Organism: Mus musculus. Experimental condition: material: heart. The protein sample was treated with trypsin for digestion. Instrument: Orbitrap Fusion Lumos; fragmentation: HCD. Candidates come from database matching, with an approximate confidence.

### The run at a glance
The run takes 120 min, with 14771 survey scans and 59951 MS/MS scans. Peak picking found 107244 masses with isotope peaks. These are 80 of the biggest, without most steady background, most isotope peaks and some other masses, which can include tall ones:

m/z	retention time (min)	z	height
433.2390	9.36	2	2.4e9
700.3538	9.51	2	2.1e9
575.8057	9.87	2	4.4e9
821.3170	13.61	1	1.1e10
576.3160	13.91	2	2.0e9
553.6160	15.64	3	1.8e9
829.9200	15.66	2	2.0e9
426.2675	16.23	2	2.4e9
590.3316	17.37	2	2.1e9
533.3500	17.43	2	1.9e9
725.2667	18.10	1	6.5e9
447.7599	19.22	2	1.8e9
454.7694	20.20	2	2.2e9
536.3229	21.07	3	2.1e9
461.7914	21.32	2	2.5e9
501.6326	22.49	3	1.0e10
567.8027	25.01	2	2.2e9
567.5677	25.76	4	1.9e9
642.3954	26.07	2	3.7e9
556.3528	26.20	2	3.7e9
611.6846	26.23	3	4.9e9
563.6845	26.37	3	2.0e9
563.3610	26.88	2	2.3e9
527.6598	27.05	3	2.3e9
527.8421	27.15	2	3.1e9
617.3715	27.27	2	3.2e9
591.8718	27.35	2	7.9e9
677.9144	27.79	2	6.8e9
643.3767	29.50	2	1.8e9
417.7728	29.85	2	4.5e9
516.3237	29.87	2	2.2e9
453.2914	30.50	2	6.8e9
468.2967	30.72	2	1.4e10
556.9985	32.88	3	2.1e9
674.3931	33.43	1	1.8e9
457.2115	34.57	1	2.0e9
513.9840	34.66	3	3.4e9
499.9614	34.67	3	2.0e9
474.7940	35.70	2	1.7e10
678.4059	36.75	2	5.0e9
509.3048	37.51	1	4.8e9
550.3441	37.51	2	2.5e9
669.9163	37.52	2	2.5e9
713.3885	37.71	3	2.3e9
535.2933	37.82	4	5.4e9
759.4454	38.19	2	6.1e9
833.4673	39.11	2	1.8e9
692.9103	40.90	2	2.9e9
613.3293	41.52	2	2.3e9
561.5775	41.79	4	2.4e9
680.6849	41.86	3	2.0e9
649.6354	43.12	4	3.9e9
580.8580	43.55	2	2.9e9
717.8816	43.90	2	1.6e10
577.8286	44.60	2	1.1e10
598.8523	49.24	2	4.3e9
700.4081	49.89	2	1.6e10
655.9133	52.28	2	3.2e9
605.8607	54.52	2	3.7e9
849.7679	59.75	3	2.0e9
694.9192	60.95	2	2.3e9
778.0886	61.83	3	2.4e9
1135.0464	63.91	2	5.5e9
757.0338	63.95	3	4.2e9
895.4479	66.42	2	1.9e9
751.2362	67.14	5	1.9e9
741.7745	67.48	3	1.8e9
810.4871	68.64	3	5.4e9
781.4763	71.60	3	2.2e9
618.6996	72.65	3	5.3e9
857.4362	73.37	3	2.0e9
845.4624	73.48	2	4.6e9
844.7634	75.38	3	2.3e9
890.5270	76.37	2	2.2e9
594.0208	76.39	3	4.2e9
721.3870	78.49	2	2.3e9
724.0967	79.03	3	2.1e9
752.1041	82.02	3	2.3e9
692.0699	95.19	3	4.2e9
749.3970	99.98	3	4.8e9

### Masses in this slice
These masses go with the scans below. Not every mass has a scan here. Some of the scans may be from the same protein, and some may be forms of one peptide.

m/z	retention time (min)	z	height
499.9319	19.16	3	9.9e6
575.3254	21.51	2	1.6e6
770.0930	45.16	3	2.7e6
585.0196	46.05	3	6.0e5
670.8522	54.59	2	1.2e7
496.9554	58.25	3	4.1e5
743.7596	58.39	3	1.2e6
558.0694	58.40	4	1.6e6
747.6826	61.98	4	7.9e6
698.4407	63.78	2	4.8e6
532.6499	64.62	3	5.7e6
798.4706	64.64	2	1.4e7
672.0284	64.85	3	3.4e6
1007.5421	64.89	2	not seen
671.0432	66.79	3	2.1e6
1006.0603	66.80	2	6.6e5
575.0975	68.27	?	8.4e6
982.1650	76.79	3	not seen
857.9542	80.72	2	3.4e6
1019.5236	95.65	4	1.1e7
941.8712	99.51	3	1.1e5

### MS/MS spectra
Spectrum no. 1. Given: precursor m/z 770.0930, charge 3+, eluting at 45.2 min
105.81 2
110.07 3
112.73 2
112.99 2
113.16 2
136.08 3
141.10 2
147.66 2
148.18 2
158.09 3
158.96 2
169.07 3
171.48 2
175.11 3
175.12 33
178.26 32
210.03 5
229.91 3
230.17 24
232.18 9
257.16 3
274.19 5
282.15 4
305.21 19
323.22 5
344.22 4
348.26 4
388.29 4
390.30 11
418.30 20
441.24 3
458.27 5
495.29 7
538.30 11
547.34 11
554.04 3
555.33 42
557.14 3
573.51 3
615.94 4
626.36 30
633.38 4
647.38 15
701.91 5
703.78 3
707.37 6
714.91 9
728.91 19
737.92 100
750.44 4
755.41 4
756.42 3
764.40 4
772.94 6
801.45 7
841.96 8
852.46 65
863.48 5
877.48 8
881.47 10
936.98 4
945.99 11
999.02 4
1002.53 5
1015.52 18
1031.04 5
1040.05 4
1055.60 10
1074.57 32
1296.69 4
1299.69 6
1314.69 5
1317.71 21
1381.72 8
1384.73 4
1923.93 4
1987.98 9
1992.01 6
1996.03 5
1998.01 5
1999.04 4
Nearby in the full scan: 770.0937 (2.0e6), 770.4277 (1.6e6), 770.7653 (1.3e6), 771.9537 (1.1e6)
Best candidate: (tmtpro)-IEC(cam)GPK(tmtpro)YPEAPPSVR (confidence 0.99)
Assigned peaks: y1 (175.12); y2 (274.19); y4 (458.27); y5 (555.33); y6 (626.36); y7 (755.41); y8 (852.46); y9 (1015.52); y11++ (772.94); y12++ (801.45); y13++ (881.47); y14++ (945.99); b1 (418.30); b2 (547.34); b3 (707.37); b4 (764.40); b6++ (647.38); b7++ (728.91); b9++ (841.96); b10++ (877.48); y1-NH3 (158.09); y2-NH3 (257.16); y4-NH3 (441.24); y5-NH3 (538.30); y14-H2O++ (936.98); a1 (390.30); int. PPS (282.15); int. GPK(tmtpro)Y (750.44); immonium Y (136.08); whole tag (305.21)

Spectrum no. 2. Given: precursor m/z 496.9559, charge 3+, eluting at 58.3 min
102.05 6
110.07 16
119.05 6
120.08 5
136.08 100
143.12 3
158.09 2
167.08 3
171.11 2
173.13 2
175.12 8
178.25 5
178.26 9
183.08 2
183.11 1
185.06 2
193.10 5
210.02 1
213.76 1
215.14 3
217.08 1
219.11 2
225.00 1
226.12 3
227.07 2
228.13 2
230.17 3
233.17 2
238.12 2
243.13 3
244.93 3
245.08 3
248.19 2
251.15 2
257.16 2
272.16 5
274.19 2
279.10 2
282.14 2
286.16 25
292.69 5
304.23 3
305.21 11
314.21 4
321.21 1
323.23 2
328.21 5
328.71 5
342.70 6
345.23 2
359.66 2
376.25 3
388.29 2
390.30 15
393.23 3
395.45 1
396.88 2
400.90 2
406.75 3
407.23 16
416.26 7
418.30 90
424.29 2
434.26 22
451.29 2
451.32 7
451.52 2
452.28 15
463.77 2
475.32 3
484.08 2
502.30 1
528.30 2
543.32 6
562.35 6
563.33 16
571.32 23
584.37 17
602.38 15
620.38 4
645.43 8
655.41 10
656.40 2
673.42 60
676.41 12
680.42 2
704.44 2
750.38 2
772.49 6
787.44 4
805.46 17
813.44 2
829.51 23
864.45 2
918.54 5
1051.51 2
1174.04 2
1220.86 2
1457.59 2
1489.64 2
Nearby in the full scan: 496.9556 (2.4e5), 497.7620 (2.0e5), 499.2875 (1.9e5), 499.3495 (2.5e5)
Best candidate: (tmtpro)-EHLEIFAAVR (confidence 0.99)
Assigned peaks: y1 (175.12); y2 (274.19); y3 (345.23); y4 (416.26); y5 (563.33); y6 (676.41); y7 (805.46); y8 (918.54); y9++ (528.30); b1 (434.26); b2 (571.32); b2++ (286.16); b3++ (342.70); b4 (813.44); b4++ (407.23); b5++ (463.77); y1-NH3 (158.09); y2-NH3 (257.16); y7-H2O (787.44); a2 (543.32); a3 (656.40); immonium E (102.05); immonium H (110.07); immonium F (120.08); whole tag (305.21)

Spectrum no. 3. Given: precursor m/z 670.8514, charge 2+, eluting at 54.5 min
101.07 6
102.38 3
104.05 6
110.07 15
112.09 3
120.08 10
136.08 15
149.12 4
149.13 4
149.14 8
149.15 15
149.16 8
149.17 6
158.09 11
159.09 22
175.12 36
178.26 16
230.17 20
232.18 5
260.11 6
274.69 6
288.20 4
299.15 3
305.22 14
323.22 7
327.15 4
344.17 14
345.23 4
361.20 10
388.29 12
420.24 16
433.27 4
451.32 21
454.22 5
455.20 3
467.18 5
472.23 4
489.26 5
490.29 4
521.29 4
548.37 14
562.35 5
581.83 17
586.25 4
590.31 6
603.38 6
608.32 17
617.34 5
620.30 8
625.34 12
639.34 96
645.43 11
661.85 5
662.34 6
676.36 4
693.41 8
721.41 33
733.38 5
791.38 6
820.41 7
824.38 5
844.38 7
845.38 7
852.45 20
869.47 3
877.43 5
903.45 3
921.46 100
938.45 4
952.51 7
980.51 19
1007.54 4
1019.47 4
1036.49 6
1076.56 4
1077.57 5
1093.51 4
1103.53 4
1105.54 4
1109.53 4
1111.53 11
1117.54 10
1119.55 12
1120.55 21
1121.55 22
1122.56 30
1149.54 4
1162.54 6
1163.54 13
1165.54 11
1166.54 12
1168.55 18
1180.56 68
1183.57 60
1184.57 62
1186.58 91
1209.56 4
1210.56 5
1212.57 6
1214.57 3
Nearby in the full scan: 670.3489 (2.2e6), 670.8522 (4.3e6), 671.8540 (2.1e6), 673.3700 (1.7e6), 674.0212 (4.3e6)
Best candidate: (tmtpro)-DTSIMQWR (confidence 0.99)
Assigned peaks: y1 (175.12); y2 (361.20); y3 (489.26); y4 (620.30); y5 (733.38); y6 (820.41); y7 (921.46); b1 (420.24); b2 (521.29); b3 (608.32); b4 (721.41); b5 (852.45); b6 (980.51); y1-NH3 (158.09); y2-NH3 (344.17); y3-NH3 (472.23); y7-H2O (903.45); b3-H2O (590.31); a4 (693.41); a6 (952.51); precursor-H2O++ (661.85); precursor-NH3++ (662.34); immonium Q (101.07); immonium M (104.05); immonium R-NH3 (112.09); immonium W (159.09); whole tag (305.22)

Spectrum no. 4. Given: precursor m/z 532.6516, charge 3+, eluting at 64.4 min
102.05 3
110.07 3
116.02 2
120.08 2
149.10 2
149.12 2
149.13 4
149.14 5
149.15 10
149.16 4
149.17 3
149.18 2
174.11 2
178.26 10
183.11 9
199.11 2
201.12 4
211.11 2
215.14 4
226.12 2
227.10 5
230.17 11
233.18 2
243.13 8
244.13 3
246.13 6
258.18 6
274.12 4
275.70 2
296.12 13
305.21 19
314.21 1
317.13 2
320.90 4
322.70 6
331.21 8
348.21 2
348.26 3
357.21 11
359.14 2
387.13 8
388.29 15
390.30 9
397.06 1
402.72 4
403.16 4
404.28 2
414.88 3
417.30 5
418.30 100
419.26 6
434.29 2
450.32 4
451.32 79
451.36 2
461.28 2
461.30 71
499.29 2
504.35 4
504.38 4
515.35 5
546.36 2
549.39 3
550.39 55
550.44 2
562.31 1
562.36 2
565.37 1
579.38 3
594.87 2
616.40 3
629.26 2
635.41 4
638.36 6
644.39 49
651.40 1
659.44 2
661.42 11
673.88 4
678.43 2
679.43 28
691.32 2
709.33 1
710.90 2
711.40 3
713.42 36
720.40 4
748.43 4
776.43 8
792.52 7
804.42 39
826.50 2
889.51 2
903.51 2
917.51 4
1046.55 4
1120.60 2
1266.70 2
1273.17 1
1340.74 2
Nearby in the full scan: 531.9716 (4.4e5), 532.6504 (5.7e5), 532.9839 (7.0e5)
Best candidate: (tmtpro)-LPEC(cam)LEVK(tmtpro) (confidence 0.99)
Assigned peaks: y1 (451.32); y2 (550.39); y2++ (275.70); y3 (679.43); y4 (792.52); b1 (418.30); b2 (515.35); b3 (644.39); b4 (804.42); b5 (917.51); b6 (1046.55); y1-NH3 (434.29); y3-H2O (661.42); y3-H2O++ (331.21); a1 (390.30); a3 (616.40); a4 (776.43); a5 (889.51); int. PE-CO (199.11); int. LE-CO (215.14); int. PE (227.10); int. LE (243.13); int. C(cam)L-CO (246.13); int. C(cam)L (274.12); int. PEC(cam) (387.13); int. EC(cam)L (403.16); int. PEC(cam)LE (629.26); immonium E (102.05); whole tag (305.21)

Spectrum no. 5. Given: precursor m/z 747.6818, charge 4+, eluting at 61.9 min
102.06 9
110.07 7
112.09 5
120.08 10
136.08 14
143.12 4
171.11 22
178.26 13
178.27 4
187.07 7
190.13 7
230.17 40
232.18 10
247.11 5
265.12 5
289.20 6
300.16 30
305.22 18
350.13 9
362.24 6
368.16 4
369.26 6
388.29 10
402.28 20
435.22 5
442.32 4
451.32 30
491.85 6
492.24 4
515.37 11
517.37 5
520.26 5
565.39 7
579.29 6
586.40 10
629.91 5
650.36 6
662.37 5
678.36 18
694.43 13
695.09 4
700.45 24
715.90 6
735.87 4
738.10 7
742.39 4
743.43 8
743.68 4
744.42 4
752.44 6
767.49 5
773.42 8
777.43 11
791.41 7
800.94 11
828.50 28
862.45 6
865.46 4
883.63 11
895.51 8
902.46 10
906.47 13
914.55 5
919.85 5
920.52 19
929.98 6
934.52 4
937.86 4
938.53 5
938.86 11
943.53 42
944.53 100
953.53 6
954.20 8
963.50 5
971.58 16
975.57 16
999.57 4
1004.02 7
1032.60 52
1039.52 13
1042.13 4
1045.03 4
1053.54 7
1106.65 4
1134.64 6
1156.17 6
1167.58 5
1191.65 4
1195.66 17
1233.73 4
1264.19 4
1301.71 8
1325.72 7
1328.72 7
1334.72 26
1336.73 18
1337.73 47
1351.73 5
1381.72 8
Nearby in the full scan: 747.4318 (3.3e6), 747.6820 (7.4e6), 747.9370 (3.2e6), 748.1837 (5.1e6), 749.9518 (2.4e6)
Best candidate: (tmtpro)-GC(cam)GVVEFK(tmtpro)DEEFVK(tmtpro)K(tmtpro) (confidence 0.99)
Assigned peaks: y1 (451.32); y2 (883.63); y2++ (442.32); y3++ (491.85); y4++ (565.39); y5++ (629.91); y6++ (694.43); y13++ (1233.73); b1 (362.24); b3 (579.29); b4 (678.36); b5 (777.43); b6 (906.47); b7 (1053.54); b8++ (743.43); b9++ (800.94); b10++ (865.46); b11++ (929.98); a4 (650.36); immonium E (102.06); immonium F (120.08); whole tag (305.22)

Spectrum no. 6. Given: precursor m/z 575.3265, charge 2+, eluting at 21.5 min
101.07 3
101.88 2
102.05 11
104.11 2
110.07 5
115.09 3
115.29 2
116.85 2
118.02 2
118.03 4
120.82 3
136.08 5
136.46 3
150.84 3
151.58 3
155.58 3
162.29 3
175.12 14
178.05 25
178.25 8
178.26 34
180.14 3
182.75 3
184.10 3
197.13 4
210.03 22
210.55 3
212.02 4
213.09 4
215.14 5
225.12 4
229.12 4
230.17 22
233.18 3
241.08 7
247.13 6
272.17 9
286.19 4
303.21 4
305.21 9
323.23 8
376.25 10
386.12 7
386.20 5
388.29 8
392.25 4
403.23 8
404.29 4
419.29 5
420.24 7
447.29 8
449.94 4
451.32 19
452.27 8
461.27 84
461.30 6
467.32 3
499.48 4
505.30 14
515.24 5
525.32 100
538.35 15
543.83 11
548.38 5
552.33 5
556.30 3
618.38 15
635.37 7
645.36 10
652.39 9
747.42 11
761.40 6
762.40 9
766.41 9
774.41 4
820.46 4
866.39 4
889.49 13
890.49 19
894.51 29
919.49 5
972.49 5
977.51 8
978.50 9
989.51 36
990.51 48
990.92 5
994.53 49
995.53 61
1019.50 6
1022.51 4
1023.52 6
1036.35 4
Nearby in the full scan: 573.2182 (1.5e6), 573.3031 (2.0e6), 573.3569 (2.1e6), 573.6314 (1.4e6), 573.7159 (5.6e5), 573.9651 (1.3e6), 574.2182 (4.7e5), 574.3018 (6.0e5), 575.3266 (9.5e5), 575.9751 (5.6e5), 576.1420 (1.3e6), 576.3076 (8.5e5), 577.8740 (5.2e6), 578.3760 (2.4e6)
Best candidate: (tmtpro)-AEIEDLR (confidence 0.85)
Assigned peaks: y1 (175.12); y3 (403.23); y5 (645.36); y6 (774.41); b1 (376.25); b2 (505.30); b3 (618.38); b4 (747.42); y3-NH3 (386.20); immonium E (102.05); whole tag (305.21)

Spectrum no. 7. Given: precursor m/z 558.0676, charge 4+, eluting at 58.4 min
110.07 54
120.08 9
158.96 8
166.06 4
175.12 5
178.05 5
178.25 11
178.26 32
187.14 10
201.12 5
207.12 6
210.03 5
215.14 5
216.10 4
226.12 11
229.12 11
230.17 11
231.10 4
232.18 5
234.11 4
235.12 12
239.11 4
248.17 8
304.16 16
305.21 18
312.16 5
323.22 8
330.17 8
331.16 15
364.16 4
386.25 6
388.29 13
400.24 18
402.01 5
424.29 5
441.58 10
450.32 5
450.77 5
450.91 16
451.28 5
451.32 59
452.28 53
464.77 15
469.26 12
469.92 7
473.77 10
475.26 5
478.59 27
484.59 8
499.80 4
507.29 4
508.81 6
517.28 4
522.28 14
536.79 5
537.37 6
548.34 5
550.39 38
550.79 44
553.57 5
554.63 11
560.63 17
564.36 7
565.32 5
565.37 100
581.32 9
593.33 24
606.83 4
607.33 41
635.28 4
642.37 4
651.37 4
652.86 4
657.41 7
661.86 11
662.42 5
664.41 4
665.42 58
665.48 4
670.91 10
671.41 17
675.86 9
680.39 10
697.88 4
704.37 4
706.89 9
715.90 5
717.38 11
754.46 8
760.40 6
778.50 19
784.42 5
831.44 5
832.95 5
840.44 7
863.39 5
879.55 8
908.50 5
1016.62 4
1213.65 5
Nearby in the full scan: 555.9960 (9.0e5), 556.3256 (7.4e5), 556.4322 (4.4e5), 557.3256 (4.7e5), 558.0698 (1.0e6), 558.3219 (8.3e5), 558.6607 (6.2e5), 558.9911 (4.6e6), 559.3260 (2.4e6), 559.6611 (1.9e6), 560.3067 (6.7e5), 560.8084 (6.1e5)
Best candidate: (tmtpro)-FIPHEN(deam)GIHTIDVK(tmtpro) (confidence 0.99)
Assigned peaks: y1 (451.32); y2 (550.39); y3 (665.42); y4 (778.50); y5 (879.55); y6 (1016.62); y6++ (508.81); y9++ (651.37); y10++ (715.90); y11++ (784.42); y12++ (832.95); y13+++ (593.33); b1 (452.28); b2 (565.37); b3 (662.42); b4++ (400.24); b5++ (464.77); b6++ (522.28); b7++ (550.79); b8 (1213.65); b8++ (607.33); b9++ (675.86); b9+++ (450.91); b10+++ (484.59); b12++ (840.44); b12+++ (560.63); y6-H2O++ (499.80); y9-H2O++ (642.37); y10-H2O++ (706.89); b10-H2O++ (717.38); b12-H2O++ (831.44); a1 (424.29); a2 (537.37); precursor-H2O++++ (553.57); int. TI-CO (187.14); int. ID-CO (201.12); int. PH-CO (207.12); int. TI (215.14); int. ID (229.12); int. PH (235.12); int. HT (239.11); int. TID-H2O (312.16); int. TID (330.17); int. PHE (364.16); immonium H (110.07); immonium F (120.08); whole tag (305.21)

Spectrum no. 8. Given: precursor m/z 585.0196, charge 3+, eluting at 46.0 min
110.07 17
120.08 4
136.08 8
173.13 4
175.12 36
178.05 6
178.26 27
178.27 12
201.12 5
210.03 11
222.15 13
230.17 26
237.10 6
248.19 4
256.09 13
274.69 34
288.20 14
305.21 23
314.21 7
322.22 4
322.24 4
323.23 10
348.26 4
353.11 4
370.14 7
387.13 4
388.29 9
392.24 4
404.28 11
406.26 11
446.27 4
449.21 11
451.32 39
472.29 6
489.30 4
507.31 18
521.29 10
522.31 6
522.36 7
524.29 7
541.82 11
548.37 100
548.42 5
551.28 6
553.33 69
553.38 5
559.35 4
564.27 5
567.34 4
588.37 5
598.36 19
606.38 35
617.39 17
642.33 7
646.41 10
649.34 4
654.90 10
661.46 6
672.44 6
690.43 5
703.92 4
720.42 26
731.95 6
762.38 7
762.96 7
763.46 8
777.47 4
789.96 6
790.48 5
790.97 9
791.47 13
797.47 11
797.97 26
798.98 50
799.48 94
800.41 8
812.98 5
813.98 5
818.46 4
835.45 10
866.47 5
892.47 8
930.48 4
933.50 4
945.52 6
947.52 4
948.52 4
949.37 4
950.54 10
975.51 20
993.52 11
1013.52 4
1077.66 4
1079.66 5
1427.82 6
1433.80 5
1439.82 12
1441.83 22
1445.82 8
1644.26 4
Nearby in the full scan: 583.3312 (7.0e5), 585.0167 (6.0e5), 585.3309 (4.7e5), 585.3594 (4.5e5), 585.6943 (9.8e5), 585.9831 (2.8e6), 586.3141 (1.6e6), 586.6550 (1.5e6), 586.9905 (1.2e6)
Best candidate: (tmtpro)-TTVNN(deam)GTVLPK(tmtpro) (confidence 0.99)
Assigned peaks: y1 (451.32); y2 (548.37); y2++ (274.69); y3 (661.46); b1 (406.26); b2 (507.31); b3 (606.38); b4 (720.42); b5 (835.45); b6 (892.47); b7 (993.52); b2-H2O (489.30); b3-H2O (588.37); b7-H2O (975.51); whole tag (305.21)

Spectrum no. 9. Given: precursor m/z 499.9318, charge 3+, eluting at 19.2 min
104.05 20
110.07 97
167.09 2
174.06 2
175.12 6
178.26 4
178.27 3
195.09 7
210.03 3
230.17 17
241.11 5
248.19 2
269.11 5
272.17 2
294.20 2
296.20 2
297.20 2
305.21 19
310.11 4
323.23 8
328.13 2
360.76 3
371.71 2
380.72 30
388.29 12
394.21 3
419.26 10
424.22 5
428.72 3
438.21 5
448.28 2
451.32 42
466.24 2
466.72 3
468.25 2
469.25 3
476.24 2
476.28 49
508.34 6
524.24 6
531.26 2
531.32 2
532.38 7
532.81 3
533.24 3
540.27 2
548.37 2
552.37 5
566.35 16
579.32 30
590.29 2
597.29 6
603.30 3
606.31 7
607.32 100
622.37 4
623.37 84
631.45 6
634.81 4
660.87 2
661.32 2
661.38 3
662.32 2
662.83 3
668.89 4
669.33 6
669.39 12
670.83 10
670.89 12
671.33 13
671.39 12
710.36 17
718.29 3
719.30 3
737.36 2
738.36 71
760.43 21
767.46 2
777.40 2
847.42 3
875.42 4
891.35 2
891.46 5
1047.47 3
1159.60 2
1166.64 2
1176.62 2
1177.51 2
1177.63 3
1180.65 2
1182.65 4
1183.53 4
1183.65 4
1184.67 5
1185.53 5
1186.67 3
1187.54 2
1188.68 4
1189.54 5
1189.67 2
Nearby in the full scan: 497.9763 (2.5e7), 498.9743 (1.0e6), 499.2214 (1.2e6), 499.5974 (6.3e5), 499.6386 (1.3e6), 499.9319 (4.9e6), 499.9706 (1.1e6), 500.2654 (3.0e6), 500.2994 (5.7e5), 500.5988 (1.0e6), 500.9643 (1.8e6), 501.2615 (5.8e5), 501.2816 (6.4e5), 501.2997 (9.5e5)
Best candidate: (tmtpro)-NGMMHGDK(tmtpro) (confidence 0.99)
Assigned peaks: y1 (451.32); y2 (566.35); y3 (623.37); y4 (760.43); y4++ (380.72); y5 (891.46); y7++ (540.27); b1 (419.26); b2 (476.28); b3 (607.32); b4 (738.36); b5 (875.42); b5++ (438.21); b6++ (466.72); b7 (1047.47); b7++ (524.24); y4-H2O++ (371.71); y7-H2O++ (531.26); b3-NH3 (590.29); a2 (448.28); a3 (579.32); a4 (710.36); a5 (847.42); int. HG-CO (167.09); int. HG (195.09); int. MH-CO (241.11); int. MH (269.11); int. HGD (310.11); immonium M (104.05); immonium H (110.07); whole tag (305.21)

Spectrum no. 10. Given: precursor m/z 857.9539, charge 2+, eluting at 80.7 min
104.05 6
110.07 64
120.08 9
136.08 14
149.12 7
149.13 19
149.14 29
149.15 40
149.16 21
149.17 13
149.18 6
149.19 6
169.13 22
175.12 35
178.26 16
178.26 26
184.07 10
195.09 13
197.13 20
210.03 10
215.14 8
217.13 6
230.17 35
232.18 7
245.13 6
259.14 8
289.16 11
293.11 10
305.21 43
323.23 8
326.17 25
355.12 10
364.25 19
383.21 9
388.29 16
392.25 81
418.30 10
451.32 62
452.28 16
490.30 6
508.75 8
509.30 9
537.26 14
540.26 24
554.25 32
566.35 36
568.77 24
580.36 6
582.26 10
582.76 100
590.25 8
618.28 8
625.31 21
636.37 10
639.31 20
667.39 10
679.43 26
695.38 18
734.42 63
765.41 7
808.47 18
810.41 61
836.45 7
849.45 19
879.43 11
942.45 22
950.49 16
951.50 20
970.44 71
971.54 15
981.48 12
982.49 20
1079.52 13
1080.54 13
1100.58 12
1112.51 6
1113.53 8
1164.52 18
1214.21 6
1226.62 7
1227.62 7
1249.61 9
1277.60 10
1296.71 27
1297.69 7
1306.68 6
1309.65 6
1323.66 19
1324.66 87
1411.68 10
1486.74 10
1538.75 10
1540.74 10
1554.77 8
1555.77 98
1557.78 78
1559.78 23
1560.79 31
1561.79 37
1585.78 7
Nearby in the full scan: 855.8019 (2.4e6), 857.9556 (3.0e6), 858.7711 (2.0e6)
Best candidate: (tmtpro)-SPFETDMLTLTR (confidence 0.99)
Assigned peaks: y1 (175.12); y4 (490.30); y6 (734.42); y7 (849.45); y8 (950.49); y10 (1226.62); y11 (1323.66); b1 (392.25); b3 (636.37); b4 (765.41); b6 (981.48); b7 (1112.51); y2-NH3 (259.14); a1 (364.25); immonium M (104.05); immonium F (120.08); whole tag (305.21); y10 iso1 (1227.62)

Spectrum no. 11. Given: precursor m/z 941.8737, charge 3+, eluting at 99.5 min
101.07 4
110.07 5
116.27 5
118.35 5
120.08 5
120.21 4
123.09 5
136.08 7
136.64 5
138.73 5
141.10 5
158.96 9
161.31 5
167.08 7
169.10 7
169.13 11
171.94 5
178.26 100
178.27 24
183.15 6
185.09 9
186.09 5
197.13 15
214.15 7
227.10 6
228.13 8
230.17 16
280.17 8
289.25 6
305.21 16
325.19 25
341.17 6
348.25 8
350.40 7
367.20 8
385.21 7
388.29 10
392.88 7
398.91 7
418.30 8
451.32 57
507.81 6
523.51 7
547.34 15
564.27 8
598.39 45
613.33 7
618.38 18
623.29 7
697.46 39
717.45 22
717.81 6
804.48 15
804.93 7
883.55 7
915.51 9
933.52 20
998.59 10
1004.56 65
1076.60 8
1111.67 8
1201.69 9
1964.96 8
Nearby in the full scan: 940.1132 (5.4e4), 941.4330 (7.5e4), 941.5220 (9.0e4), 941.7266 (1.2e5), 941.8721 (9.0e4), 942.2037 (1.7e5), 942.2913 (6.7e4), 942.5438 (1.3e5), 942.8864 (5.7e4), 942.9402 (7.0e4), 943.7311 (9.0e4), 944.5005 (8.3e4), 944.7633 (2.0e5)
Best candidate: (tmtpro)-LEAVSEAPVQPSLSIDSVVFK(tmtpro) (confidence 0.99)
Assigned peaks: y1 (451.32); y2 (598.39); y3 (697.46); y5 (883.55); y6 (998.59); y7 (1111.67); b1 (418.30); b2 (547.34); b3 (618.38); b4 (717.45); b5 (804.48); b6 (933.52); b7 (1004.56); b6-H2O (915.51); int. AP-CO (141.10); int. PS-H2O (167.08); int. AP (169.10); int. PV-CO (169.13); int. PS (185.09); int. PV (197.13); int. VQ (228.13); int. PVQ (325.19); int. PSLS (385.21); immonium Q (101.07); immonium F (120.08); whole tag (305.21)

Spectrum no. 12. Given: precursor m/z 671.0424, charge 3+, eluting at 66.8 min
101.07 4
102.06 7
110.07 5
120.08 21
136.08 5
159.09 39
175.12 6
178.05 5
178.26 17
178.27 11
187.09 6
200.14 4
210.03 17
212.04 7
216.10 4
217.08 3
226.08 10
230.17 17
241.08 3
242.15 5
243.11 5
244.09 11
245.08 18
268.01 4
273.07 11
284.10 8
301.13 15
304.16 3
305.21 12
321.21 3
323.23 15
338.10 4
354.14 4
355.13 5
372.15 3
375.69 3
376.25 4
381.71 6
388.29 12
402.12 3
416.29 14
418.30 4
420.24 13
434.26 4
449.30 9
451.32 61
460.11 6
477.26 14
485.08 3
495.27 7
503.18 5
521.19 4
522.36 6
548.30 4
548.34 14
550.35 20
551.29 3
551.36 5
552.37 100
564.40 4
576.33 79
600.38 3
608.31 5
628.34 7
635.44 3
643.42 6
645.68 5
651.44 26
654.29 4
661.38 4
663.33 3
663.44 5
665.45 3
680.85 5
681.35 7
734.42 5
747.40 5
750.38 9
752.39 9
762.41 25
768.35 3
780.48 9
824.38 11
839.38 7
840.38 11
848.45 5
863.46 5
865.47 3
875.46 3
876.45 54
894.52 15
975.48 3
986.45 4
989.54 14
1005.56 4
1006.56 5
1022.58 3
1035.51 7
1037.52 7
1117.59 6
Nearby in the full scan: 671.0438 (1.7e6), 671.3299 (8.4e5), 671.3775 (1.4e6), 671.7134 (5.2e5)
Best candidate: (tmtpro)-DGVWNLQNEVTK(tmtpro) (confidence 0.99)
Assigned peaks: y1 (451.32); y2 (552.37); y3 (651.44); y4 (780.48); y5 (894.52); y6 (1022.58); b1 (420.24); b2 (477.26); b3 (576.33); b4 (762.41); b5 (876.45); b6 (989.54); b7 (1117.59); y6-NH3 (1005.56); a3 (548.34); a4 (734.42); a5 (848.45); int. NE-CO (216.10); int. NE-H2O (226.08); int. LQ (242.15); int. QN (243.11); int. NE (244.09); int. WN (301.13); int. QNE-H2O (354.14); int. QNE (372.15); immonium Q (101.07); immonium E (102.06); immonium W (159.09); whole tag (305.21)

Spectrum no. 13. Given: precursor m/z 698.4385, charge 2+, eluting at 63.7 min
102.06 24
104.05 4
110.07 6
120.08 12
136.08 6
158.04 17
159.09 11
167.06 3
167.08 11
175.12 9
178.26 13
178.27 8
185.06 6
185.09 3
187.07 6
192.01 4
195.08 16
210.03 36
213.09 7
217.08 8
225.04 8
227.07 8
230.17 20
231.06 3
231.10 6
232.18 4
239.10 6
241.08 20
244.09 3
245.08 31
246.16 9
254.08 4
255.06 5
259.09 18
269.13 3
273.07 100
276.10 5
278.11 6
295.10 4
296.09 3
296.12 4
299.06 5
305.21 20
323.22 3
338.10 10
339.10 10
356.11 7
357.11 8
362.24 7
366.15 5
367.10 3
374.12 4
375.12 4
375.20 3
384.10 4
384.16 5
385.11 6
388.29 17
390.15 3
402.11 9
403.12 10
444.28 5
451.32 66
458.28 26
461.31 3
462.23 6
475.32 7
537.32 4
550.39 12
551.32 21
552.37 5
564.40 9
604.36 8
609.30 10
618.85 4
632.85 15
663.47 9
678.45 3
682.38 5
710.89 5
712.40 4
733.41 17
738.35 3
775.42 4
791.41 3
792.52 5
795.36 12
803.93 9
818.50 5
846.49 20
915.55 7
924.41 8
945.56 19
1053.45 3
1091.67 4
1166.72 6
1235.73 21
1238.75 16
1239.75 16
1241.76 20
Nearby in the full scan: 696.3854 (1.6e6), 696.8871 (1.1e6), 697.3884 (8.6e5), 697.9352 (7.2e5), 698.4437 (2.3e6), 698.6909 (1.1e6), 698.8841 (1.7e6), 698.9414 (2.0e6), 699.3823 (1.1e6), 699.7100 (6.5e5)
Best candidate: (tmtpro)-GLEELVK(tmtpro) (confidence 0.80)
Assigned peaks: y1 (451.32); y2 (550.39); y3 (663.47); y4 (792.52); b1 (362.24); b2 (475.32); b3 (604.36); b4 (733.41); b5 (846.49); b6 (945.56); a5 (818.50); immonium E (102.06); whole tag (305.21)

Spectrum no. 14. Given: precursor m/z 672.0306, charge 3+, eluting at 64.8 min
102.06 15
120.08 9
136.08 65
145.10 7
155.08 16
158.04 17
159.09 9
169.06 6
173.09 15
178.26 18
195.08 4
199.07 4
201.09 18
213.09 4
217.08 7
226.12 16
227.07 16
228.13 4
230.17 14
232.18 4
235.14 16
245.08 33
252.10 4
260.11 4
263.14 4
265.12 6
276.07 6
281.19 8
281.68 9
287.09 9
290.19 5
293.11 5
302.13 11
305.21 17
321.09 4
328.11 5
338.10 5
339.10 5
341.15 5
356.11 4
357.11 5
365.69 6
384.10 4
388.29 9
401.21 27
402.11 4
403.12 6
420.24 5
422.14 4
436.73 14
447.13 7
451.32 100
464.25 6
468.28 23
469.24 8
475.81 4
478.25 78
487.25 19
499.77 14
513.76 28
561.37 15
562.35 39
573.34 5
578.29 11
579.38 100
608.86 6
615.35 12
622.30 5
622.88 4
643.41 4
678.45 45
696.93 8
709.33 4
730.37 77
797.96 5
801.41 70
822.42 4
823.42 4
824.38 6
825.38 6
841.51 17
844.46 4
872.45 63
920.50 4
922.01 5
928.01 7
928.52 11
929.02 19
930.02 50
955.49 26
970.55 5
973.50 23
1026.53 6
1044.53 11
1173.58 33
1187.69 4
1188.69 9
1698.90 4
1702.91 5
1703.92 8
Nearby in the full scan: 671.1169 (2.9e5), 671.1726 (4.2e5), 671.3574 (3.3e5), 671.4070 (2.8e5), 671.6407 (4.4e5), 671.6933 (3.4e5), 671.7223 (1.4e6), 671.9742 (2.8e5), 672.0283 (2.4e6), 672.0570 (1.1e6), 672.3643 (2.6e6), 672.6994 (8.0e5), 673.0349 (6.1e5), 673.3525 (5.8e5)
Best candidate: (tmtpro)-YFDAATAEYVQK(tmtpro) (confidence 0.99)
Assigned peaks: y1 (451.32); y2 (579.38); y2++ (290.19); y3 (678.45); y4 (841.51); y5 (970.55); b1 (468.28); b2 (615.35); b3 (730.37); b4 (801.41); b5 (872.45); b6 (973.50); b7 (1044.53); b8 (1173.58); y2-H2O (561.37); y2-NH3 (562.35); y2-NH3++ (281.68); b6-H2O (955.49); b7-H2O (1026.53); a5 (844.46); int. AT-CO (145.10); int. AT-H2O (155.08); int. AT (173.09); int. AE (201.09); int. VQ (228.13); int. YV-CO (235.14); int. YV (263.14); int. EY-CO (265.12); int. EY (293.11); int. TAE (302.13); immonium E (102.06); immonium F (120.08); immonium Y (136.08); whole tag (305.21)

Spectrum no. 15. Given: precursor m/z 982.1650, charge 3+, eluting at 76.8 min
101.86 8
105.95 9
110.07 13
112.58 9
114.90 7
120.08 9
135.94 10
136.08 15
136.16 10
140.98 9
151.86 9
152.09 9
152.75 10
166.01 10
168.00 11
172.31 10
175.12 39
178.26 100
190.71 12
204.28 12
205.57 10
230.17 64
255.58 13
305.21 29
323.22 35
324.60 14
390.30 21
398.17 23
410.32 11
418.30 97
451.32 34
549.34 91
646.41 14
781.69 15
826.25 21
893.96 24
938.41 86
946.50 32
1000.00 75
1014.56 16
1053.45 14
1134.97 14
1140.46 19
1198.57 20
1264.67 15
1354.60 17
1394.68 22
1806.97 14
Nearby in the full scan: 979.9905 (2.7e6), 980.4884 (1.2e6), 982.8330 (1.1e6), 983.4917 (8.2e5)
Best candidate: (tmtpro)-LMPGQDPDK(tmtpro)TISDMFQNQDR (confidence 0.90)
Assigned peaks: y1 (175.12); y7 (938.41); y8 (1053.45); y9 (1140.46); y11 (1354.60); y12++ (893.96); y14++ (1000.00); y18++ (1198.57); b1 (418.30); b2 (549.34); b6 (946.50); a1 (390.30); int. PGQD (398.17); immonium F (120.08); whole tag (305.21)

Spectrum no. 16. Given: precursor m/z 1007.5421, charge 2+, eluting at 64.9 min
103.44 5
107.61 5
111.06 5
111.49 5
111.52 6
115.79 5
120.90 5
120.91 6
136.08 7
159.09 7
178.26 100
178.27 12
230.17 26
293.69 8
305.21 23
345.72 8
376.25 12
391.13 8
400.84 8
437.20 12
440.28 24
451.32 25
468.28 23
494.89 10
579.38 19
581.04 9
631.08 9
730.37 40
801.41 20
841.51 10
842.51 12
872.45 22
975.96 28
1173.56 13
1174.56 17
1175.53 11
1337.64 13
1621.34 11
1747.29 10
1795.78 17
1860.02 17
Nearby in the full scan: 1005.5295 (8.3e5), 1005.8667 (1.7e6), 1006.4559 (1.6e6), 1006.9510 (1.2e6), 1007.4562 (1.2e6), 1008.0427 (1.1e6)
Same neutral mass as scan 14, at another charge and at about the same time. Shared peaks include scan 14's b1, b3, b4, b5, y1, y2 and y4.
Best candidate: (tmtpro)-YFDAATAEYVQK(tmtpro) (confidence 0.99)
Assigned peaks: y1 (451.32); y2 (579.38); y4 (841.51); b1 (468.28); b3 (730.37); b4 (801.41); b5 (872.45); a1 (440.28); immonium Y (136.08); whole tag (305.21)

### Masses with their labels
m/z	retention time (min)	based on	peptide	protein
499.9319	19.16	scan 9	(tmtpro)-NGMMHGDK(tmtpro)	Apoh
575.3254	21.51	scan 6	(tmtpro)-AEIEDLR	Akap9 (or a close relative)
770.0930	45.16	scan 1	(tmtpro)-IEC(cam)GPK(tmtpro)YPEAPPSVR	Ube2v1
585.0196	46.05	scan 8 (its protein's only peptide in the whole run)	(tmtpro)-TTVNN(deam)GTVLPK(tmtpro)	Eml1 (rests on one peptide)
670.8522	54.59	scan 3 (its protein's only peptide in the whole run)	(tmtpro)-DTSIMQWR	Eml1 (rests on one peptide)
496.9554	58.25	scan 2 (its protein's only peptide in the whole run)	(tmtpro)-EHLEIFAAVR	Abca8b (rests on one peptide)
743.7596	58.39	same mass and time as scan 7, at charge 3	(tmtpro)-FIPHEN(deam)GIHTIDVK(tmtpro)	Flnb
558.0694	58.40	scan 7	(tmtpro)-FIPHEN(deam)GIHTIDVK(tmtpro)	Flnb
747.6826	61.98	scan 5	(tmtpro)-GC(cam)GVVEFK(tmtpro)DEEFVK(tmtpro)K(tmtpro)	Myef2
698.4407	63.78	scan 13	(tmtpro)-GLEELVK(tmtpro) (uncertain)	Flnb, if the peptide is right
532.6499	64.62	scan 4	(tmtpro)-LPEC(cam)LEVK(tmtpro)	Apoh
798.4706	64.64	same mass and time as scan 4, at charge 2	(tmtpro)-LPEC(cam)LEVK(tmtpro)	Apoh
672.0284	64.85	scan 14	(tmtpro)-YFDAATAEYVQK(tmtpro)	Fbp2
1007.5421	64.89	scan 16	(tmtpro)-YFDAATAEYVQK(tmtpro)	Fbp2
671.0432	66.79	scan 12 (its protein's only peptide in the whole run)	(tmtpro)-DGVWNLQNEVTK(tmtpro)	Prpf8 (rests on one peptide)
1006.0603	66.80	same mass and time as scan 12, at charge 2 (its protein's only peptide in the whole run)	(tmtpro)-DGVWNLQNEVTK(tmtpro)	Prpf8 (rests on one peptide)
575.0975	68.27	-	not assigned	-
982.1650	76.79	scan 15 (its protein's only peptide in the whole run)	(tmtpro)-LMPGQDPDK(tmtpro)TISDMFQNQDR	Fkbp10 (rests on one peptide)
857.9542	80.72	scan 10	(tmtpro)-SPFETDMLTLTR	Fbp2
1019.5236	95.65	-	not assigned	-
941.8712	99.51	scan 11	(tmtpro)-LEAVSEAPVQPSLSIDSVVFK(tmtpro)	Akap9

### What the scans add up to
- Scans 3 and 8: 2 peptides of Echinoderm microtubule-associated protein-like 1 (Eml1, Q05BC3). These scans cover residues 95-105 and 805-812 of its 814 residues.
- Scans 4 and 9: 2 peptides of Beta-2-glycoprotein 1 (Apoh, Q01339). These scans cover residues 197-204 and 288-295 of its 345 residues.
- Scans 6 and 11: 2 peptides of A kinase anchor protein 9 (Akap9, E9QQ10). These scans cover residues 1316-1336 and 2967-2973 of its 3779 residues. 1 of the peptides could also come from a close relative.
- Scans 10, 14 and 16: 2 peptides of Fructose-1,6-bisphosphatase isozyme 2 (Fbp2, P70695). These scans cover residues 5-16 and 219-230 of its 339 residues.